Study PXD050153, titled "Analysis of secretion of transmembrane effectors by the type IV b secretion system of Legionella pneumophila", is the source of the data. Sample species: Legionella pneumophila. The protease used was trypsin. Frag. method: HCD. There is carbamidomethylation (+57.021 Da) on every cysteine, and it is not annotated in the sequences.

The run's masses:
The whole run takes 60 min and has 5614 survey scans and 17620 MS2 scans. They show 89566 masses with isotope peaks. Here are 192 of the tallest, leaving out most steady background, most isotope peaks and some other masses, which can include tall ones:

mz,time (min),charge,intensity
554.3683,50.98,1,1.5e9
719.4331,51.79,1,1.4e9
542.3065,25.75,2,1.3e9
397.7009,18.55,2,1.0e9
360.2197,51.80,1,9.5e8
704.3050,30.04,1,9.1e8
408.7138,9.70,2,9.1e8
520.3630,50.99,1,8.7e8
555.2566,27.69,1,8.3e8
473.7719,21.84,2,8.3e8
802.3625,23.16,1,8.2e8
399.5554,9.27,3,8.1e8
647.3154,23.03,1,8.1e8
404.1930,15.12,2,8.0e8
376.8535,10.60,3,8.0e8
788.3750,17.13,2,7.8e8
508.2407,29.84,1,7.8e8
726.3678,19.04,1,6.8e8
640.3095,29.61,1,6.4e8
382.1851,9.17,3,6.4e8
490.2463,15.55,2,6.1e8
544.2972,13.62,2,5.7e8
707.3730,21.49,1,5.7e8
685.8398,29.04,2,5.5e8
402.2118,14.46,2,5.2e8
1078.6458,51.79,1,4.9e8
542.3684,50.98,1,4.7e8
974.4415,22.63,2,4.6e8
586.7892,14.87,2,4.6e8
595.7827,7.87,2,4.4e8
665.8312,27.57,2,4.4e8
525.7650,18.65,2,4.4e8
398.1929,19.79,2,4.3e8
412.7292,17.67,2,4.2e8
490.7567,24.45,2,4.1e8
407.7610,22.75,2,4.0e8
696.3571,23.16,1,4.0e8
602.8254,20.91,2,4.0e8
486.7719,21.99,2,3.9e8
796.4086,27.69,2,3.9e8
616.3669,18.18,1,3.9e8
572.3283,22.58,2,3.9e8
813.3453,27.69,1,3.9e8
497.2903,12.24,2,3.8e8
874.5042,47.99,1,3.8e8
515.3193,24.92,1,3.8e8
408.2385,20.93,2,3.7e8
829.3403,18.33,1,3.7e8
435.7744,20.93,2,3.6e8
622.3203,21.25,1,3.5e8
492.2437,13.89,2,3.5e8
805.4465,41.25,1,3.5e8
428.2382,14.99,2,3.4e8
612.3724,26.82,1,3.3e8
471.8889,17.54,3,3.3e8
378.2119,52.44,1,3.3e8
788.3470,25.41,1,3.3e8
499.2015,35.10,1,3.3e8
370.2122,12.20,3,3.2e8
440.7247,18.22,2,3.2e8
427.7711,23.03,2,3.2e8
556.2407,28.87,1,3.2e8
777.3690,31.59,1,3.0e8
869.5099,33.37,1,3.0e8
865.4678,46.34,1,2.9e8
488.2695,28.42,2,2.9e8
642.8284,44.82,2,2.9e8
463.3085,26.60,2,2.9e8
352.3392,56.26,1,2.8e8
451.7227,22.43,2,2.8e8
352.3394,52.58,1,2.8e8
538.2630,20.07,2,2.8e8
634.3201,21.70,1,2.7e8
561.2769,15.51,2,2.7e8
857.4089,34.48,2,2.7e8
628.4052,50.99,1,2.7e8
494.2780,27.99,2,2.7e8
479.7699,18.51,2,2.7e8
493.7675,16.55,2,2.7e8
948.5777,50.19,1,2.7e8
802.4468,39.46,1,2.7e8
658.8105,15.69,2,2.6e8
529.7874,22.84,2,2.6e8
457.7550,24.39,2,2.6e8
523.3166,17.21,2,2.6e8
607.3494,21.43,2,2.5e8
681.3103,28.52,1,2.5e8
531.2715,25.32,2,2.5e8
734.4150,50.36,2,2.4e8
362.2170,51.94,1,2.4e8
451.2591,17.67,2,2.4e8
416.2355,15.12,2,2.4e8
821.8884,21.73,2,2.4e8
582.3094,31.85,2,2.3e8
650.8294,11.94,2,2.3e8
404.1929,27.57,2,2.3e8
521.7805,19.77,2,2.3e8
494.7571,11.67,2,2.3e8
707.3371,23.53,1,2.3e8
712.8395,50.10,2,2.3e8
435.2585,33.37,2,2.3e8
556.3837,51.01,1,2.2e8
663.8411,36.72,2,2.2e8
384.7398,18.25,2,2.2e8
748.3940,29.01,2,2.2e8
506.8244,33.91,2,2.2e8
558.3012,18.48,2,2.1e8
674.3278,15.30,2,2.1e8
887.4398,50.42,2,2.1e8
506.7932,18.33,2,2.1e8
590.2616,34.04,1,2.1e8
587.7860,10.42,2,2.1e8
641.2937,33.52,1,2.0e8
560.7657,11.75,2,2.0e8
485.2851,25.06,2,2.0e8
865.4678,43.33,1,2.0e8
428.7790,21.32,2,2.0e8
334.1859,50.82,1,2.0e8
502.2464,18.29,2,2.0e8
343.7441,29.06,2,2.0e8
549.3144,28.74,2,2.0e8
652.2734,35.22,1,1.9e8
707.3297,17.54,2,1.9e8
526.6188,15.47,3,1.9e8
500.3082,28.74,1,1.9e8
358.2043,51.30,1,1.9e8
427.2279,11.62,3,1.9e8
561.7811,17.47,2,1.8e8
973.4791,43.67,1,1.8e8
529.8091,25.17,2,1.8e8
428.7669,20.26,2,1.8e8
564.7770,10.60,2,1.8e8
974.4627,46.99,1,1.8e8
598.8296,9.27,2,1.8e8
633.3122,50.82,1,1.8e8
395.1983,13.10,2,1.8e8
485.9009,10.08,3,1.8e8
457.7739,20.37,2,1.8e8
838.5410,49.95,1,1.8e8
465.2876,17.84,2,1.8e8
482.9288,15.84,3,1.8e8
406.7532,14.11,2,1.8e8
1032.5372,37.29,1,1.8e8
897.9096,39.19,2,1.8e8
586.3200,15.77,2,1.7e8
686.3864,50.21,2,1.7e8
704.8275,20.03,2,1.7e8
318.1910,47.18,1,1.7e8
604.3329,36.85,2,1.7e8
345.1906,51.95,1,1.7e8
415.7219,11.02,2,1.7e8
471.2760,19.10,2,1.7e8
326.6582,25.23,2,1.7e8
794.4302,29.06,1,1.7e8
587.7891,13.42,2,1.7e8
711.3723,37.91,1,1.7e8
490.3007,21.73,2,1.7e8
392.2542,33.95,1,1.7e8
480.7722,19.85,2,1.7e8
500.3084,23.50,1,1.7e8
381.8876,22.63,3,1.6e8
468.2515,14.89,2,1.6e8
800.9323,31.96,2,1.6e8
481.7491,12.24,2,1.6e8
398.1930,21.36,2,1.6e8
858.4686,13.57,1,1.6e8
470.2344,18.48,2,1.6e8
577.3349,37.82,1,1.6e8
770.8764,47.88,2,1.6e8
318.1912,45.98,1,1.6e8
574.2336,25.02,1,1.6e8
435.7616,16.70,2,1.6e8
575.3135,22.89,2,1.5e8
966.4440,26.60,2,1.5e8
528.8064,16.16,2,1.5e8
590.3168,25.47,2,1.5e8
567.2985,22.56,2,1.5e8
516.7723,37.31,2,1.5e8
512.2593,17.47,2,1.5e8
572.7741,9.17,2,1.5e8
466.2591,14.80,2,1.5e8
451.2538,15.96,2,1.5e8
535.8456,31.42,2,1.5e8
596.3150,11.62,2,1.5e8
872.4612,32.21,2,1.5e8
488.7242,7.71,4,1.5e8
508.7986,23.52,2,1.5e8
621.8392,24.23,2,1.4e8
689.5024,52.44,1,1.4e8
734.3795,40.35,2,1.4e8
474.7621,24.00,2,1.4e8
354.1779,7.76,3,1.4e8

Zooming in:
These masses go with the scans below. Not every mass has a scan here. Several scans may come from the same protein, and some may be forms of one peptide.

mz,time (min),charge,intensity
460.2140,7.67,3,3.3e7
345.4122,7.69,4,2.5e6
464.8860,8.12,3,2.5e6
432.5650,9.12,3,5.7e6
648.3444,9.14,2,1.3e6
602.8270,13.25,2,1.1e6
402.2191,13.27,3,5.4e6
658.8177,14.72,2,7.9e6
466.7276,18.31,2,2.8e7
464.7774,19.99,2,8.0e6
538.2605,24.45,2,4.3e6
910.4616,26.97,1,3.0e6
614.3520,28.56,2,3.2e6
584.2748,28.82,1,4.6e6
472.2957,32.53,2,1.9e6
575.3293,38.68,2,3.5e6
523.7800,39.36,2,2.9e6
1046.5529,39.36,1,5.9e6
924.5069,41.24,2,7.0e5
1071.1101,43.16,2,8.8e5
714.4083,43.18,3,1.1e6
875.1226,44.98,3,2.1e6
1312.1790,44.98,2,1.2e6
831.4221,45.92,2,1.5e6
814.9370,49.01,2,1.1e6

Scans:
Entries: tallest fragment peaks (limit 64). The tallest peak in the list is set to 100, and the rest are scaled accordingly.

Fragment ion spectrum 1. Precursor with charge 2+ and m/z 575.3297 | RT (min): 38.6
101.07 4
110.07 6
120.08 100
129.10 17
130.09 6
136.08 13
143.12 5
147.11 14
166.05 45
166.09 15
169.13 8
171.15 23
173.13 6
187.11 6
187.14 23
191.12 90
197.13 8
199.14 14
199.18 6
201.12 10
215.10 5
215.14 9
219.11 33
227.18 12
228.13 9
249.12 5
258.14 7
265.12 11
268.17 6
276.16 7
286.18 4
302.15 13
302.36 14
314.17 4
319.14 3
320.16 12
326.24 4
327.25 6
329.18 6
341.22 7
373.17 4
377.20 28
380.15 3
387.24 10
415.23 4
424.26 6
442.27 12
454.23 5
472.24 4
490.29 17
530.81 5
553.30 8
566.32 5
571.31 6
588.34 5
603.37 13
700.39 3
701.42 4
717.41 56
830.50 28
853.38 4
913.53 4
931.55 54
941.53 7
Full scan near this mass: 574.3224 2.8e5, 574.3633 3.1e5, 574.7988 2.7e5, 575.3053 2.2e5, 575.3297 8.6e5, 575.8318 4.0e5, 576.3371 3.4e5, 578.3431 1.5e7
Putative peptide: AFTINLLTEK (99%)
Protein: Putative conjugative transfer protein TraK (lpg2090, Q5ZTS1)
Peak assignments:
ion	m/z
immonium F	120.08
y1-H2O	129.10
y1-NH3	130.09
y1	147.11
internal TI-CO	187.14
a2	191.12
internal TI-H2O	197.13
internal LL-CO	199.18
internal TI	215.14
b2	219.11
internal LL	227.18
internal IN	228.13
internal FT	249.12
y2-H2O	258.14
y2	276.16
b3-H2O	302.15
b3	320.16
internal TIN	329.18
internal INL	341.22
y3	377.20
b4-H2O	415.23
internal TINL	442.27
y4	490.29
y9-H2O++	530.81
parent-H2O++	566.32
y5	603.37
y6-NH3	700.39
y6	717.41
y7	830.50
y8-H2O	913.53
y8	931.55

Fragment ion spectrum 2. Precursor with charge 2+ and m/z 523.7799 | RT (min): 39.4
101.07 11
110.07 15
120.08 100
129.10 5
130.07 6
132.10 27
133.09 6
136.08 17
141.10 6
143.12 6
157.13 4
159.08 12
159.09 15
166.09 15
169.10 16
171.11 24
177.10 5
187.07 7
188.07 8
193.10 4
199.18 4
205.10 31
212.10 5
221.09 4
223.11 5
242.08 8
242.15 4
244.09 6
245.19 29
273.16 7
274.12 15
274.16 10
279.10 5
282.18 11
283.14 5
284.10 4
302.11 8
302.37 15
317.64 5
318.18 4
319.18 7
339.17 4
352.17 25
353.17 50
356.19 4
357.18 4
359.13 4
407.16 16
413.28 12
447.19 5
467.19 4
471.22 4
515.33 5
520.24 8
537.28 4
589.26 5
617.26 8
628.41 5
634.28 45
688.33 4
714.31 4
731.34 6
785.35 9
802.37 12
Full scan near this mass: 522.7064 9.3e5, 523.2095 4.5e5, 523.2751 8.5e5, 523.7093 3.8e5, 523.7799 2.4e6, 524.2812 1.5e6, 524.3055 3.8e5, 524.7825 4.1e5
Putative peptide: YDQLNPALL (99%)
Protein: Fe-S protein (JBJ86_12340, A0AAN5PL69)
Peak assignments:
ion	m/z
immonium Q	101.07
y1	132.10
immonium Y	136.08
y2	245.19
b2	279.10
internal PAL	282.18
internal NPA	283.14
internal QLN	356.19
internal DQL	357.18
b3	407.16
y4	413.28
internal DQLN	471.22
b4	520.24
b5-NH3	617.26
b5	634.28
b6-NH3	714.31
b6	731.34
b7-NH3	785.35
b7	802.37

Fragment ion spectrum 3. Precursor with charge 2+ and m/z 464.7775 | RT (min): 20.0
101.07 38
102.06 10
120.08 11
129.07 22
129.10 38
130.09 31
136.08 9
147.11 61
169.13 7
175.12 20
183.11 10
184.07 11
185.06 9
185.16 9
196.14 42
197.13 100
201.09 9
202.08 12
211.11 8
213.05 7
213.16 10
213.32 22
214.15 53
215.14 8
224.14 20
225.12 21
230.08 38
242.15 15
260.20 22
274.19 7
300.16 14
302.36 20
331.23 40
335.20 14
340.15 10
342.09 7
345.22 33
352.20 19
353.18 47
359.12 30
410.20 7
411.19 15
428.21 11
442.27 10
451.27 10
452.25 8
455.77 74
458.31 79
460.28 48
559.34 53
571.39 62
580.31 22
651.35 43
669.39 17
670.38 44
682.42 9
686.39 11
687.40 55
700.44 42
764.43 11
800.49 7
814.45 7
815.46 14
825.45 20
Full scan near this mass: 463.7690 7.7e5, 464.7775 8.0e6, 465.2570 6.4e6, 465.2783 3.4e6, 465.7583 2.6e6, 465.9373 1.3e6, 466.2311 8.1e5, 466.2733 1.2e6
Putative peptide: QIQVEALK (99%)
Protein: RNA polymerase sigma factor RpoS (rpoS, A0A2S6EYZ0)
Peak assignments:
ion	m/z
a1	101.07
immonium E	102.06
y1-H2O	129.10
y1-NH3	130.09
y1	147.11
internal EA	201.09
a2	214.15
b2-H2O	224.14
b2-NH3	225.12
b2	242.15
y2	260.20
internal VEA	300.16
y3	331.23
y6-H2O++	335.20
b3-H2O	352.20
b3-NH3	353.18
internal QVEA	428.21
y4-H2O	442.27
b4-H2O	451.27
b4-NH3	452.25
parent-H2O++	455.77
y4	460.28
y5	559.34
b5-H2O	580.31
b6-H2O	651.35
y6-H2O	669.39
y6-NH3	670.38
y6	687.40
b7-H2O	764.43
y7	800.49

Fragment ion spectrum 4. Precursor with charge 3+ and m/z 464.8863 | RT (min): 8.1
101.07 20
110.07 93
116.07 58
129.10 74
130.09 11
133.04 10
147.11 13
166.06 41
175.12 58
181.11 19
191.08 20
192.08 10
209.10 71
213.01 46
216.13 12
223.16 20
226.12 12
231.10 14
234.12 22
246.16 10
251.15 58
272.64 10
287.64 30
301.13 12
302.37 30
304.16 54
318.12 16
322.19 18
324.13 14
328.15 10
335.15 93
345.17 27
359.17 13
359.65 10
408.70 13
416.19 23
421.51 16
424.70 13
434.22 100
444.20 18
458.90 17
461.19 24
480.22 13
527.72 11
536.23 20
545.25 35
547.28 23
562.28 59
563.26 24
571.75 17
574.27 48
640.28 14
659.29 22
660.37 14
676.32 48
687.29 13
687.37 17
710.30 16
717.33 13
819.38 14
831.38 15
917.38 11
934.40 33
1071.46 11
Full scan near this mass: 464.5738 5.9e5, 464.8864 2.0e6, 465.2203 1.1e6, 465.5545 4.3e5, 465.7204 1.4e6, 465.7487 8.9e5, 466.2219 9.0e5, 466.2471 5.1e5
Putative peptide: LHAHDE[Methyl]NQVCR (90%)
Protein: Small ribosomal subunit protein uS17 (rpsQ, Q5ZYN4)
Peak assignments:
ion	m/z
immonium Q	101.07
immonium H	110.07
immonium C(cam)	133.04
y1	175.12
internal HA-CO	181.11
internal HA	209.10
a2	223.16
b2	251.15
b5++	287.64
y2-NH3	318.12
b3	322.19
internal AHD	324.13
y2	335.15
b6++	359.17
b7++	416.19
y3	434.22
internal HAHD	461.19
b8++	480.22
y8-NH3++	527.72
y8++	536.23
y4-NH3	545.25
y4	562.28
y9++	571.75
b5	574.27
y10++	640.28
y5-NH3	659.29
y5	676.32
b6	717.33
y6	819.38
b7	831.38
y7-NH3	917.38
y7	934.40
y8	1071.46

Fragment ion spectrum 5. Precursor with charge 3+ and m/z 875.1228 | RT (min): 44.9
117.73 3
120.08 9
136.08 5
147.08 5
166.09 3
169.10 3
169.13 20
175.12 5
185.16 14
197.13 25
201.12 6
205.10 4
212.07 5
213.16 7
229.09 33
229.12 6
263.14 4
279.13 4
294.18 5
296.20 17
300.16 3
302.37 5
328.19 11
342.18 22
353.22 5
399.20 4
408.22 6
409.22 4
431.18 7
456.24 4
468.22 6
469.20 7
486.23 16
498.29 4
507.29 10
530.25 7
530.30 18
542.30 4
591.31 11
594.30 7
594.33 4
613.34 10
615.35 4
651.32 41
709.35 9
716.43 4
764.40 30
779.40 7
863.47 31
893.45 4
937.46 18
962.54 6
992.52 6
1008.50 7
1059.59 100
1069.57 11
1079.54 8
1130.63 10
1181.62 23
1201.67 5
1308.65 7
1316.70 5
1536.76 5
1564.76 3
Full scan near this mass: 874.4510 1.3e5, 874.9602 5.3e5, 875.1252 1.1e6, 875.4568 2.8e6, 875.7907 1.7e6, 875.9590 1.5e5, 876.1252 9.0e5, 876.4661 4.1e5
Putative peptide: NNIGSPPVNVSDLDAAPVVIGNASFR (99%)
Protein: Fe-S protein (JBJ86_12340, A0AAN5PL69)
Peak assignments:
ion	m/z
immonium F	120.08
internal AP	169.10
internal PV-CO	169.13
y1	175.12
internal VI-CO	185.16
internal PV	197.13
internal DL-CO	201.12
b2-NH3	212.07
internal VI	213.16
b2	229.09
internal DL	229.12
internal PPV	294.18
internal PVV	296.20
internal LDA	300.16
b3	342.18
b4	399.20
internal PPVN	408.22
y3	409.22
internal SDLD	431.18
b5-H2O	468.22
b5-NH3	469.20
b5	486.23
internal PPVNV	507.29
y10++	530.30
y5	594.30
internal PPVNVS	594.33
y6	651.32
y7	764.40
b8	779.40
y8	863.47
b9	893.45
y9	962.54
b10	992.52
y10	1059.59
y21++	1069.57
b11	1079.54
y11	1130.63
y12	1201.67
y13	1316.70
a16	1536.76
b16	1564.76

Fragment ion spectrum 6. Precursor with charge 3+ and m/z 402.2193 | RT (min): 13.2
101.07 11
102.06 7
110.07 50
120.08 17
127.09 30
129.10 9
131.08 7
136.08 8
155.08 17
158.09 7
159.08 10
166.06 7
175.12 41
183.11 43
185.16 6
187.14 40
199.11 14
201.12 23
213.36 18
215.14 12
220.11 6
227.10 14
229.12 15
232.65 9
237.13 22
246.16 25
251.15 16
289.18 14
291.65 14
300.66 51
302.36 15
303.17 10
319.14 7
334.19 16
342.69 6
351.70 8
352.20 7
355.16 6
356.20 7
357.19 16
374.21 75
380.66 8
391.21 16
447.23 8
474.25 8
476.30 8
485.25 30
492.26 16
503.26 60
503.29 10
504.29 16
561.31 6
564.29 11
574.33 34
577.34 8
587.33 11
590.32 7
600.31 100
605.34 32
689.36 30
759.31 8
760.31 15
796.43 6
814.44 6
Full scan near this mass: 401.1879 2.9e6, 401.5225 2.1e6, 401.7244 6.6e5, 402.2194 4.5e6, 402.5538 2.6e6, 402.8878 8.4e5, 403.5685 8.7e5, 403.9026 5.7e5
Putative peptide: GPVHLTPEQAR (99%)
Protein: Chemiosmotic efflux system protein B-like protein (ceaB, Q8RNQ7)
Peak assignments:
ion	m/z
immonium Q	101.07
immonium E	102.06
immonium H	110.07
a2	127.09
b2	155.08
y1-NH3	158.09
y1	175.12
internal LT-CO	187.14
internal TP	199.11
internal LT	215.14
internal PE	227.10
internal VH	237.13
y2	246.16
internal HL	251.15
y5-H2O++	291.65
y5++	300.66
b6++	303.17
internal PVH	334.19
b7-H2O++	342.69
b7++	351.70
internal HLT	352.20
internal PEQ	355.16
y3-H2O	356.20
y3-NH3	357.19
y3	374.21
b4	391.21
a5	476.30
y4-H2O	485.25
y4	503.26
b5	504.29
a6	577.34
b6-H2O	587.33
y5	600.31
b6	605.34
y7-H2O	796.43
y7	814.44

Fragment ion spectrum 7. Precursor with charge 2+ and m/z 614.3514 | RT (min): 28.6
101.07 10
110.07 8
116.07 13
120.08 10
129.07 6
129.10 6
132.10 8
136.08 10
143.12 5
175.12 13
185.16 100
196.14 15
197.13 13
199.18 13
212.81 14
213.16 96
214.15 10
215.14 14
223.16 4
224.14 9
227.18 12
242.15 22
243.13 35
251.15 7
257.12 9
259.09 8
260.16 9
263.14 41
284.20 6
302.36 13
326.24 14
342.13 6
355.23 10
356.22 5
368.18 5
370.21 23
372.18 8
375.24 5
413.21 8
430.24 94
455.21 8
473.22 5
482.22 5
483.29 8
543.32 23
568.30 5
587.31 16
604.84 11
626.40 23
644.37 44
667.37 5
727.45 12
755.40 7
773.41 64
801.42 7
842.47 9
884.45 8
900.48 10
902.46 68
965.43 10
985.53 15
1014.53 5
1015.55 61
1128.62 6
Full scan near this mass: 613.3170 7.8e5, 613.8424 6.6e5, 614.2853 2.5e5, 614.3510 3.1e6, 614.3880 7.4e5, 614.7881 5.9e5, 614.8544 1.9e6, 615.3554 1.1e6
Putative peptide: VLLQ[Deamidated]ETIPTGR (99%)
Protein: Fe-S protein (JBJ86_12340, A0AAN5PL69)
Peak assignments:
ion	m/z
y1	175.12
a2	185.16
internal TI-H2O	197.13
internal LL-CO	199.18
b2	213.16
internal TI	215.14
internal LL	227.18
internal LQ[Deamidated]	243.13
internal Q[Deamidated]E	259.09
b3	326.24
internal LLQ[Deamidated]	356.22
internal LQ[Deamidated]E	372.18
y4-NH3	413.21
y4	430.24
internal LQ[Deamidated]ET	473.22
y5	543.32
y6	644.37
b6-H2O	667.37
y7-H2O	755.40
y7	773.41
y8-H2O	884.45
y8	902.46
y9	1015.55
y10	1128.62

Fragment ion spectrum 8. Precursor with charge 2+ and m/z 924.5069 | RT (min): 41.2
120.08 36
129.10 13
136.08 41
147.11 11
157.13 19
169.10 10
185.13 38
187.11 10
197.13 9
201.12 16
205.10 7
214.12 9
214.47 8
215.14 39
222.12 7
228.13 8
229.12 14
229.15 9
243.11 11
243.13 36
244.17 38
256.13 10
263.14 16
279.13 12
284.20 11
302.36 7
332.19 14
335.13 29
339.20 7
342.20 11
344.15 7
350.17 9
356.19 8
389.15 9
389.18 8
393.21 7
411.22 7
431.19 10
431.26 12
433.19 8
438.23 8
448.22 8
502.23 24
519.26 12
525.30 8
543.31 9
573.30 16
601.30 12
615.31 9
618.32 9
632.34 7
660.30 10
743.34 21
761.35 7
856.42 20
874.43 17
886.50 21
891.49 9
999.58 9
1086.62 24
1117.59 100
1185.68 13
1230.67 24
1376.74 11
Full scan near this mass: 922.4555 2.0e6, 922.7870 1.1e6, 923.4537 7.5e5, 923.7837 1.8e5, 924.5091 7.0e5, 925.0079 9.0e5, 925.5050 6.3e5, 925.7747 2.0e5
Putative peptide: ALVNGYLPEGFTQTIPK (80%)
Protein: Putative conjugative transfer protein TraK (lpg2090, Q5ZTS1), if the peptide is right
Peak assignments:
ion	m/z
immonium F	120.08
y1-H2O	129.10
immonium Y	136.08
y1	147.11
a2	157.13
b2	185.13
y2	244.17
b3	284.20
internal NGY	335.13
internal PEGF	431.19
b5-NH3	438.23
internal NGYL	448.22
b6-NH3	601.30
b6	618.32
internal PEGFTQ	660.30
y8	891.49
y10	1117.59
y11	1230.67

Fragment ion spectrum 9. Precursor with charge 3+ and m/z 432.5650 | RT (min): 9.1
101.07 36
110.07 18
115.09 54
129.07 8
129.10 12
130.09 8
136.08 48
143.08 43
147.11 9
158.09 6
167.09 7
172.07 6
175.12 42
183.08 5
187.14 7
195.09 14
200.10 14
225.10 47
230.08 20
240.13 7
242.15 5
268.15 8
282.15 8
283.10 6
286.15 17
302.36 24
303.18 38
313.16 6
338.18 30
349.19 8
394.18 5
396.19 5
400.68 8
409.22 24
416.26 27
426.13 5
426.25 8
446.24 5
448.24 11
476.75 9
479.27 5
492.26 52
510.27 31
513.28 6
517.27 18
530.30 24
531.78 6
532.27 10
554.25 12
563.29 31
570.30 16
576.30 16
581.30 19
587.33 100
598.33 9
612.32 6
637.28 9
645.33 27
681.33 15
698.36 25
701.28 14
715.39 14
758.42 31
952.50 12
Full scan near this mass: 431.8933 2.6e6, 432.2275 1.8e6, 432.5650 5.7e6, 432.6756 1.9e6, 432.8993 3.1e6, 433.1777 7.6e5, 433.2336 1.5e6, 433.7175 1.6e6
Putative peptide: SHIATAQGNIQR (99%)
Protein: Flagellar secretion chaperone FliS (fliS, A0AAQ2DM61)
Peak assignments:
ion	m/z
immonium Q	101.07
immonium H	110.07
y1-NH3	158.09
internal GN	172.07
y1	175.12
internal AQ	200.10
b2	225.10
internal IQ	242.15
b6-H2O++	282.15
y2-NH3	286.15
y2	303.18
b3	338.18
b4	409.22
y3	416.26
b5-H2O	492.26
b5	510.27
y4-NH3	513.28
y4	530.30
b6-H2O	563.29
y5-NH3	570.30
b6	581.30
y5	587.33
y6-NH3	698.36
y6	715.39

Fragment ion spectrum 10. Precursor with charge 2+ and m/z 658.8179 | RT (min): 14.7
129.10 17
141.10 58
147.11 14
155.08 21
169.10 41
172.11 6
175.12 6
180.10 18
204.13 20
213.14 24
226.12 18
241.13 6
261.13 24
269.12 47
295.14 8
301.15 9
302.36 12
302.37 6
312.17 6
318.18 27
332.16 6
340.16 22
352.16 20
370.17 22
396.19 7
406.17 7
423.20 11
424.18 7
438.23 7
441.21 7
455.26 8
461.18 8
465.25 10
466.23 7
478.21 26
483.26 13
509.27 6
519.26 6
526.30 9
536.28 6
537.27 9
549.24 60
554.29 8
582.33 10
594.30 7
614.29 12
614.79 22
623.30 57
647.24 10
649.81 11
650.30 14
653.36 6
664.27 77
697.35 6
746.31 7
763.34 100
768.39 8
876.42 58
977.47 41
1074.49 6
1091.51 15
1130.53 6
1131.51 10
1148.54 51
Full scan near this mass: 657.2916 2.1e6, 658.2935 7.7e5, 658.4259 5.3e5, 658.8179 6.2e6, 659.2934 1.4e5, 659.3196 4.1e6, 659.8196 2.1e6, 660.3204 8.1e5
Putative peptide: APGNTLVDACNGK (99%)
Protein: Putative conjugative transfer protein TraK (lpg2090, Q5ZTS1)
Peak assignments:
ion	m/z
y1-H2O	129.10
a2	141.10
y1	147.11
internal PG	155.08
b2	169.10
y2	204.13
b3	226.12
internal PGN	269.12
y3-NH3	301.15
a4	312.17
y3	318.18
b4	340.16
internal PGNT	370.17
b5-H2O	423.20
b5-NH3	424.18
b5	441.21
y4-NH3	461.18
y4	478.21
internal PGNTL	483.26
a6	526.30
b6-H2O	536.28
b6-NH3	537.27
y5	549.24
b6	554.29
internal PGNTLV	582.33
y12-H2O++	614.29
y12-NH3++	614.79
y12++	623.30
y6-NH3	647.24
parent-H2O++	649.81
parent-NH3++	650.30
b7	653.36
y6	664.27
y7-NH3	746.31
y7	763.34
b8	768.39
y8	876.42
y9	977.47
y10-NH3	1074.49
y10	1091.51
y11-H2O	1130.53
y11-NH3	1131.51
y11	1148.54

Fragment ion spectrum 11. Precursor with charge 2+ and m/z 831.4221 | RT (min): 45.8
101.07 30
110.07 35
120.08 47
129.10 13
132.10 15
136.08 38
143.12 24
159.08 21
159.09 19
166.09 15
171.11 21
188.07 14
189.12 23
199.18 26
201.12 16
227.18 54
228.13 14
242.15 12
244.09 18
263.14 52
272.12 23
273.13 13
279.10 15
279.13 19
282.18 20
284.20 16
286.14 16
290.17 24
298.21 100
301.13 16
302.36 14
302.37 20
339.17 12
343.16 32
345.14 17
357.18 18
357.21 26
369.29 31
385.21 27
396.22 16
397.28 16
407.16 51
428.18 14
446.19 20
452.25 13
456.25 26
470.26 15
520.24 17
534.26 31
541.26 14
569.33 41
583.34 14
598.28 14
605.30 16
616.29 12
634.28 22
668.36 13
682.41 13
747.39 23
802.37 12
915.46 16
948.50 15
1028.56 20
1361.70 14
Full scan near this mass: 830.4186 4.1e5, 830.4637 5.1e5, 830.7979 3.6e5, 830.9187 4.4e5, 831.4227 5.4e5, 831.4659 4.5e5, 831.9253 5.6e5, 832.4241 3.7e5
Relative to scan 2, this peptide measures about 615.28 Da heavier. Recurring here: scan 2's b2, b3, b4, b5, b7 and y1.
Putative peptide: YDQLNPALLGTDATGL (99%)
Protein: Fe-S protein (JBJ86_12340, A0AAN5PL69)
Peak assignments:
ion	m/z
immonium Q	101.07
y1	132.10
immonium Y	136.08
y2-H2O	171.11
y2	189.12
b2	279.10
internal PAL	282.18
internal LLG	284.20
y3	290.17
internal ALL	298.21
internal GTDA	345.14
internal DQL	357.18
internal LNPA	396.22
b3	407.16
b4	520.24
y7-H2O	616.29
b5	634.28
y8	747.39
b7	802.37
b8	915.46

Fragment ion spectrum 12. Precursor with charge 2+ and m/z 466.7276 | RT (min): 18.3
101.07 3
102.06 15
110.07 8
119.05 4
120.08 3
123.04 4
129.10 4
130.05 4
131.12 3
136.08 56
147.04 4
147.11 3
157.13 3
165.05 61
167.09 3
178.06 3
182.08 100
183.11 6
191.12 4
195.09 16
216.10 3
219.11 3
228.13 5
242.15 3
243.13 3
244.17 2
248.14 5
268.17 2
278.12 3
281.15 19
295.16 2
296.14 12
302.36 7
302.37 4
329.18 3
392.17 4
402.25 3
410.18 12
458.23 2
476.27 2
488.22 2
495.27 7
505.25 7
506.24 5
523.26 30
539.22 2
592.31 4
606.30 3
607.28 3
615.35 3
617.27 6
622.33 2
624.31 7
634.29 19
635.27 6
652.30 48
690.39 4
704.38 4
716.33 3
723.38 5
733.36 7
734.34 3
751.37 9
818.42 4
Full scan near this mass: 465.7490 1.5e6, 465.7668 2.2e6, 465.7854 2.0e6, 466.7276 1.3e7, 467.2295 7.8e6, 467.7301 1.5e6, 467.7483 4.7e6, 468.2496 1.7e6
Putative peptide: GHTNLEVY (99%)
Protein: Fe-S protein (JBJ86_12340, A0AAN5PL69)
Peak assignments:
ion	m/z
immonium E	102.06
immonium H	110.07
immonium Y	136.08
a2	167.09
y1	182.08
b2	195.09
internal TN	216.10
internal NL	228.13
internal LE	243.13
b3-H2O	278.12
y2	281.15
b3	296.14
internal TNL	329.18
b4-H2O	392.17
b4	410.18
internal TNLE	458.23
a5	495.27
b5-H2O	505.25
b5-NH3	506.24
b5	523.26
a6	624.31
b6-H2O	634.29
b6-NH3	635.27
b6	652.30
a7	723.38
b7-H2O	733.36
b7-NH3	734.34
b7	751.37

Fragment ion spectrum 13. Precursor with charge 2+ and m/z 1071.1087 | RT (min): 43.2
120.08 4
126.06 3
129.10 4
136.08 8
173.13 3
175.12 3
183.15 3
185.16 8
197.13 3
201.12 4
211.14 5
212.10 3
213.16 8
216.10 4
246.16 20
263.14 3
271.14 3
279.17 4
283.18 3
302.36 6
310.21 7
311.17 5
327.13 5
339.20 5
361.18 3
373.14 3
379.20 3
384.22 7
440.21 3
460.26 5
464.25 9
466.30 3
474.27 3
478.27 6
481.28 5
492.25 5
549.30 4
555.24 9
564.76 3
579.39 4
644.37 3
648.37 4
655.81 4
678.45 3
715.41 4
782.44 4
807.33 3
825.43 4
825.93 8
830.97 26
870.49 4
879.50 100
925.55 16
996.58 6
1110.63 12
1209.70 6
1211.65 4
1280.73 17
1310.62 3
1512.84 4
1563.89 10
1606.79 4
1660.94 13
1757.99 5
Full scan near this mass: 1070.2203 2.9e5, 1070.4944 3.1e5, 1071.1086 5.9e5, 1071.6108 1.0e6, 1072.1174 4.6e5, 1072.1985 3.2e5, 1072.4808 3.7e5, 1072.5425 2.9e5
Putative peptide: LVGNPPPSVAVNAPIAGIIDAR (99%)
Protein: Chemiosmotic efflux system protein B-like protein (ceaB, Q8RNQ7)
Peak assignments:
ion	m/z
y1	175.12
internal PI-CO	183.15
a2	185.16
internal PI	211.14
internal NP	212.10
b2	213.16
y2	246.16
internal VGN	271.14
internal PIAG	339.20
y3	361.18
internal PPPS	379.20
b4	384.22
b5-NH3	464.25
y4	474.27
internal PPPSV	478.27
b5	481.28
internal PPPSVA	549.30
y6	644.37
y7	715.41
y16++	782.44
y17++	830.97
y18-H2O++	870.49
y18++	879.50
y9	925.55
y10	996.58
y11	1110.63
y12	1209.70
y13	1280.73
y16	1563.89
y17	1660.94
y18	1757.99

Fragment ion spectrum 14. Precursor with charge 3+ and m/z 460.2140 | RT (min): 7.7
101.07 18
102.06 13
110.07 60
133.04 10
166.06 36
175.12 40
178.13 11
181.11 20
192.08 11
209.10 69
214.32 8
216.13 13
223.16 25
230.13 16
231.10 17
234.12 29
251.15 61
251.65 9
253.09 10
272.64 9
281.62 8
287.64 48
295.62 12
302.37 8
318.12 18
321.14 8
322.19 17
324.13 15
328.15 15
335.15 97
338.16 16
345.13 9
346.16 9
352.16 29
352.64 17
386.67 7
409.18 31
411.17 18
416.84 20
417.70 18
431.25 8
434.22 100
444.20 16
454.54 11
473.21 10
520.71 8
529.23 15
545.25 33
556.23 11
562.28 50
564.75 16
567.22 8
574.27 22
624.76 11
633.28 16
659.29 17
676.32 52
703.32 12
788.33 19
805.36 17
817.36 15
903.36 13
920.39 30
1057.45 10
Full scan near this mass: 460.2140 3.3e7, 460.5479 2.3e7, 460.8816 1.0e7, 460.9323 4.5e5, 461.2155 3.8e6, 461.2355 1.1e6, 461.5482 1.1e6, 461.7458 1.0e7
Against scan 4, the neutral mass is about 14.02 Da lighter. Recurring here: that scan's b3, b5, b5++, y1, y2, y3, y4 and y5. Shifted by that mass, divided by the ion's charge: that scan's b6 to 703.32, b6++ to 352.16, b7 to 817.36, b7++ to 409.18, b8++ to 473.21.
Putative peptide: LHAHDENQVCR (99%)
Protein: Small ribosomal subunit protein uS17 (rpsQ, Q5ZYN4)
Peak assignments:
ion	m/z
immonium Q	101.07
immonium E	102.06
immonium H	110.07
immonium C(cam)	133.04
y1	175.12
internal HA-CO	181.11
internal HA	209.10
a2	223.16
b4++	230.13
b2	251.15
internal HD	253.09
b5++	287.64
y2-NH3	318.12
b3	322.19
internal AHD	324.13
y2	335.15
internal HAH	346.16
b6++	352.16
b7++	409.18
y3	434.22
parent-NH3+++	454.54
b8++	473.21
y8-NH3++	520.71
y8++	529.23
y4-NH3	545.25
y9-NH3++	556.23
y4	562.28
y9++	564.75
b5	574.27
y10-NH3++	624.76
y10++	633.28
y5-NH3	659.29
y5	676.32
b6	703.32
y6-NH3	788.33
y6	805.36
b7	817.36
y7-NH3	903.36
y7	920.39
y8	1057.45

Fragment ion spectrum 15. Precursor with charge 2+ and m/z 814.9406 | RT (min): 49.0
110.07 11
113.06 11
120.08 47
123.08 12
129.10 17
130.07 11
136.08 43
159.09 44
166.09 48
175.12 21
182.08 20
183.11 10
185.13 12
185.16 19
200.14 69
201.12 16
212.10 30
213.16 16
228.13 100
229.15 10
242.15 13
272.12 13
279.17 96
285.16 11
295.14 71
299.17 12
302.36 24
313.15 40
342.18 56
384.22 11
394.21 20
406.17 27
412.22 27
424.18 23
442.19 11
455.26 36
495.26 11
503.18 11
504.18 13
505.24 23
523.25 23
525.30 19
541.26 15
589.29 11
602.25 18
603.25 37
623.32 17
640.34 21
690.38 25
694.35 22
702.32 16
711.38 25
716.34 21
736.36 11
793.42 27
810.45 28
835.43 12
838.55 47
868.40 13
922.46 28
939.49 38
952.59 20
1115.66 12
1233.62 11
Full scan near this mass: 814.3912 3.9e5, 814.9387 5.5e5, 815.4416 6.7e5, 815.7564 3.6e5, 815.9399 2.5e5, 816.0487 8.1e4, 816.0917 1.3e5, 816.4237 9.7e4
Putative peptide: NINLGQAVEPNTVLF (99%)
Protein: Chemiosmotic efflux system protein B-like protein (ceaB, Q8RNQ7)
Peak assignments:
ion	m/z
immonium F	120.08
y1	166.09
internal TV-H2O	183.11
internal VL-CO	185.16
a2	200.14
internal TV	201.12
internal PN	212.10
internal VL	213.16
b2	228.13
y2	279.17
internal NLG	285.16
internal PNT-H2O	295.14
internal LGQ	299.17
internal PNT	313.15
b3	342.18
internal PNTV	412.22
internal EPNT	442.19
b4	455.26
b5-NH3	495.26
internal PNTVL	525.30
b6-NH3	623.32
b6	640.34
y6	690.38
b7-NH3	694.35
b7	711.38
b8-NH3	793.42
b8	810.45
b9-NH3	922.46
b9	939.49
b12-H2O	1233.62

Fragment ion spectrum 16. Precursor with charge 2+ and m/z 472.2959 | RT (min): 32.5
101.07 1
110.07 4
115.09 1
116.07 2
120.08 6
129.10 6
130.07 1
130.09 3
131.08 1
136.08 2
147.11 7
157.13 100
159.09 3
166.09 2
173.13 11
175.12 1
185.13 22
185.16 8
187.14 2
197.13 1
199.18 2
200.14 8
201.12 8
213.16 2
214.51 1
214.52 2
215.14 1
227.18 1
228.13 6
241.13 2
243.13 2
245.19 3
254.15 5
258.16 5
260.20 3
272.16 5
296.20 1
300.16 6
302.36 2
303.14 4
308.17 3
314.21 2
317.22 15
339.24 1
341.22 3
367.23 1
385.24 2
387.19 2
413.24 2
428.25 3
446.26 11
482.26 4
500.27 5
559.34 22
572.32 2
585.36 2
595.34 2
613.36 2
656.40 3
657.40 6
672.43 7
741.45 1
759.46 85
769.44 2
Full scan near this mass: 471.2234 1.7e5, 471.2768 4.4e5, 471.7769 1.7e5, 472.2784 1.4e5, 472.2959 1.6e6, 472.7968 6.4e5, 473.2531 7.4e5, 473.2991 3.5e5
Putative peptide: AISIIEGLK (99%)
Protein: Flagellar secretion chaperone FliS (fliS, A0AAQ2DM61)
Peak assignments:
ion	m/z
y1-H2O	129.10
y1-NH3	130.09
y1	147.11
a2	157.13
internal IS-CO	173.13
b2	185.13
internal II-CO	199.18
internal IS	201.12
internal IE-CO	215.14
internal II	227.18
internal IE	243.13
b3-H2O	254.15
y2	260.20
b3	272.16
internal ISI-H2O	296.20
internal IEG	300.16
internal ISI	314.21
y3	317.22
b4-H2O	367.23
b4	385.24
internal IIEG	413.24
y4-H2O	428.25
y4	446.26
y5	559.34
y6	672.43
y7-H2O	741.45
y7	759.46

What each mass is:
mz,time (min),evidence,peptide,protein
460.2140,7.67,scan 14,LHAHDENQVCR,rpsQ
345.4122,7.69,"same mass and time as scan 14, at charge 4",LHAHDENQVCR,rpsQ
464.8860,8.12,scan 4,LHAHDE[Methyl]NQVCR,rpsQ
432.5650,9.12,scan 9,SHIATAQGNIQR,fliS
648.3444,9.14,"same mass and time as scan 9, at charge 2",SHIATAQGNIQR,fliS
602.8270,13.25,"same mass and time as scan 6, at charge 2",GPVHLTPEQAR,ceaB
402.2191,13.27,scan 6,GPVHLTPEQAR,ceaB
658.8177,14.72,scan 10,APGNTLVDACNGK,Putative conjugative transfer protein TraK (Q5ZTS1)
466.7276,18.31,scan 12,GHTNLEVY,Fe-S protein (A0AAN5PL69)
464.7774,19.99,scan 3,QIQVEALK,rpoS
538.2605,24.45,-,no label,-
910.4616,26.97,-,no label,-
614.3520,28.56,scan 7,VLLQ[Deamidated]ETIPTGR,Fe-S protein (A0AAN5PL69)
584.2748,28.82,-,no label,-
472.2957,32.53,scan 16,AISIIEGLK,fliS
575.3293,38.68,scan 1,AFTINLLTEK,Putative conjugative transfer protein TraK (Q5ZTS1)
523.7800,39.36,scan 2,YDQLNPALL,Fe-S protein (A0AAN5PL69)
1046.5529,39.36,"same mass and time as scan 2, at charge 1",YDQLNPALL,Fe-S protein (A0AAN5PL69)
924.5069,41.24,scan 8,ALVNGYLPEGFTQTIPK (uncertain),"Putative conjugative transfer protein TraK (Q5ZTS1), if the peptide is right"
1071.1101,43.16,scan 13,LVGNPPPSVAVNAPIAGIIDAR,ceaB
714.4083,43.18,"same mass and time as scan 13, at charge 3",LVGNPPPSVAVNAPIAGIIDAR,ceaB
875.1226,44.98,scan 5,NNIGSPPVNVSDLDAAPVVIGNASFR,Fe-S protein (A0AAN5PL69)
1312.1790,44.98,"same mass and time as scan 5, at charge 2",NNIGSPPVNVSDLDAAPVVIGNASFR,Fe-S protein (A0AAN5PL69)
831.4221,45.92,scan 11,YDQLNPALLGTDATGL,Fe-S protein (A0AAN5PL69)
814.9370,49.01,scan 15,NINLGQAVEPNTVLF,ceaB

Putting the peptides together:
- Scans 1 and 10: 2 peptides of Putative conjugative transfer protein TraK (lpg2090, Q5ZTS1). These scans cover residues 55-67 and 92-101 of its 237 residues. Scan 8 may belong here too.
- Scans 2, 5, 7, 11 and 12: 5 peptides of Fe-S protein (JBJ86_12340, A0AAN5PL69). These scans cover residues 47-54, 139-165 and 263-288 of its 333 residues.
- Scans 6, 13 and 15: 3 peptides of Chemiosmotic efflux system protein B-like protein (ceaB, Q8RNQ7). These scans cover residues 42-52 and 118-154 of its 322 residues.
- Scans 9 and 16: 2 peptides of Flagellar secretion chaperone FliS (fliS, A0AAQ2DM61). These scans cover residues 41-52 and 65-73 of its 136 residues.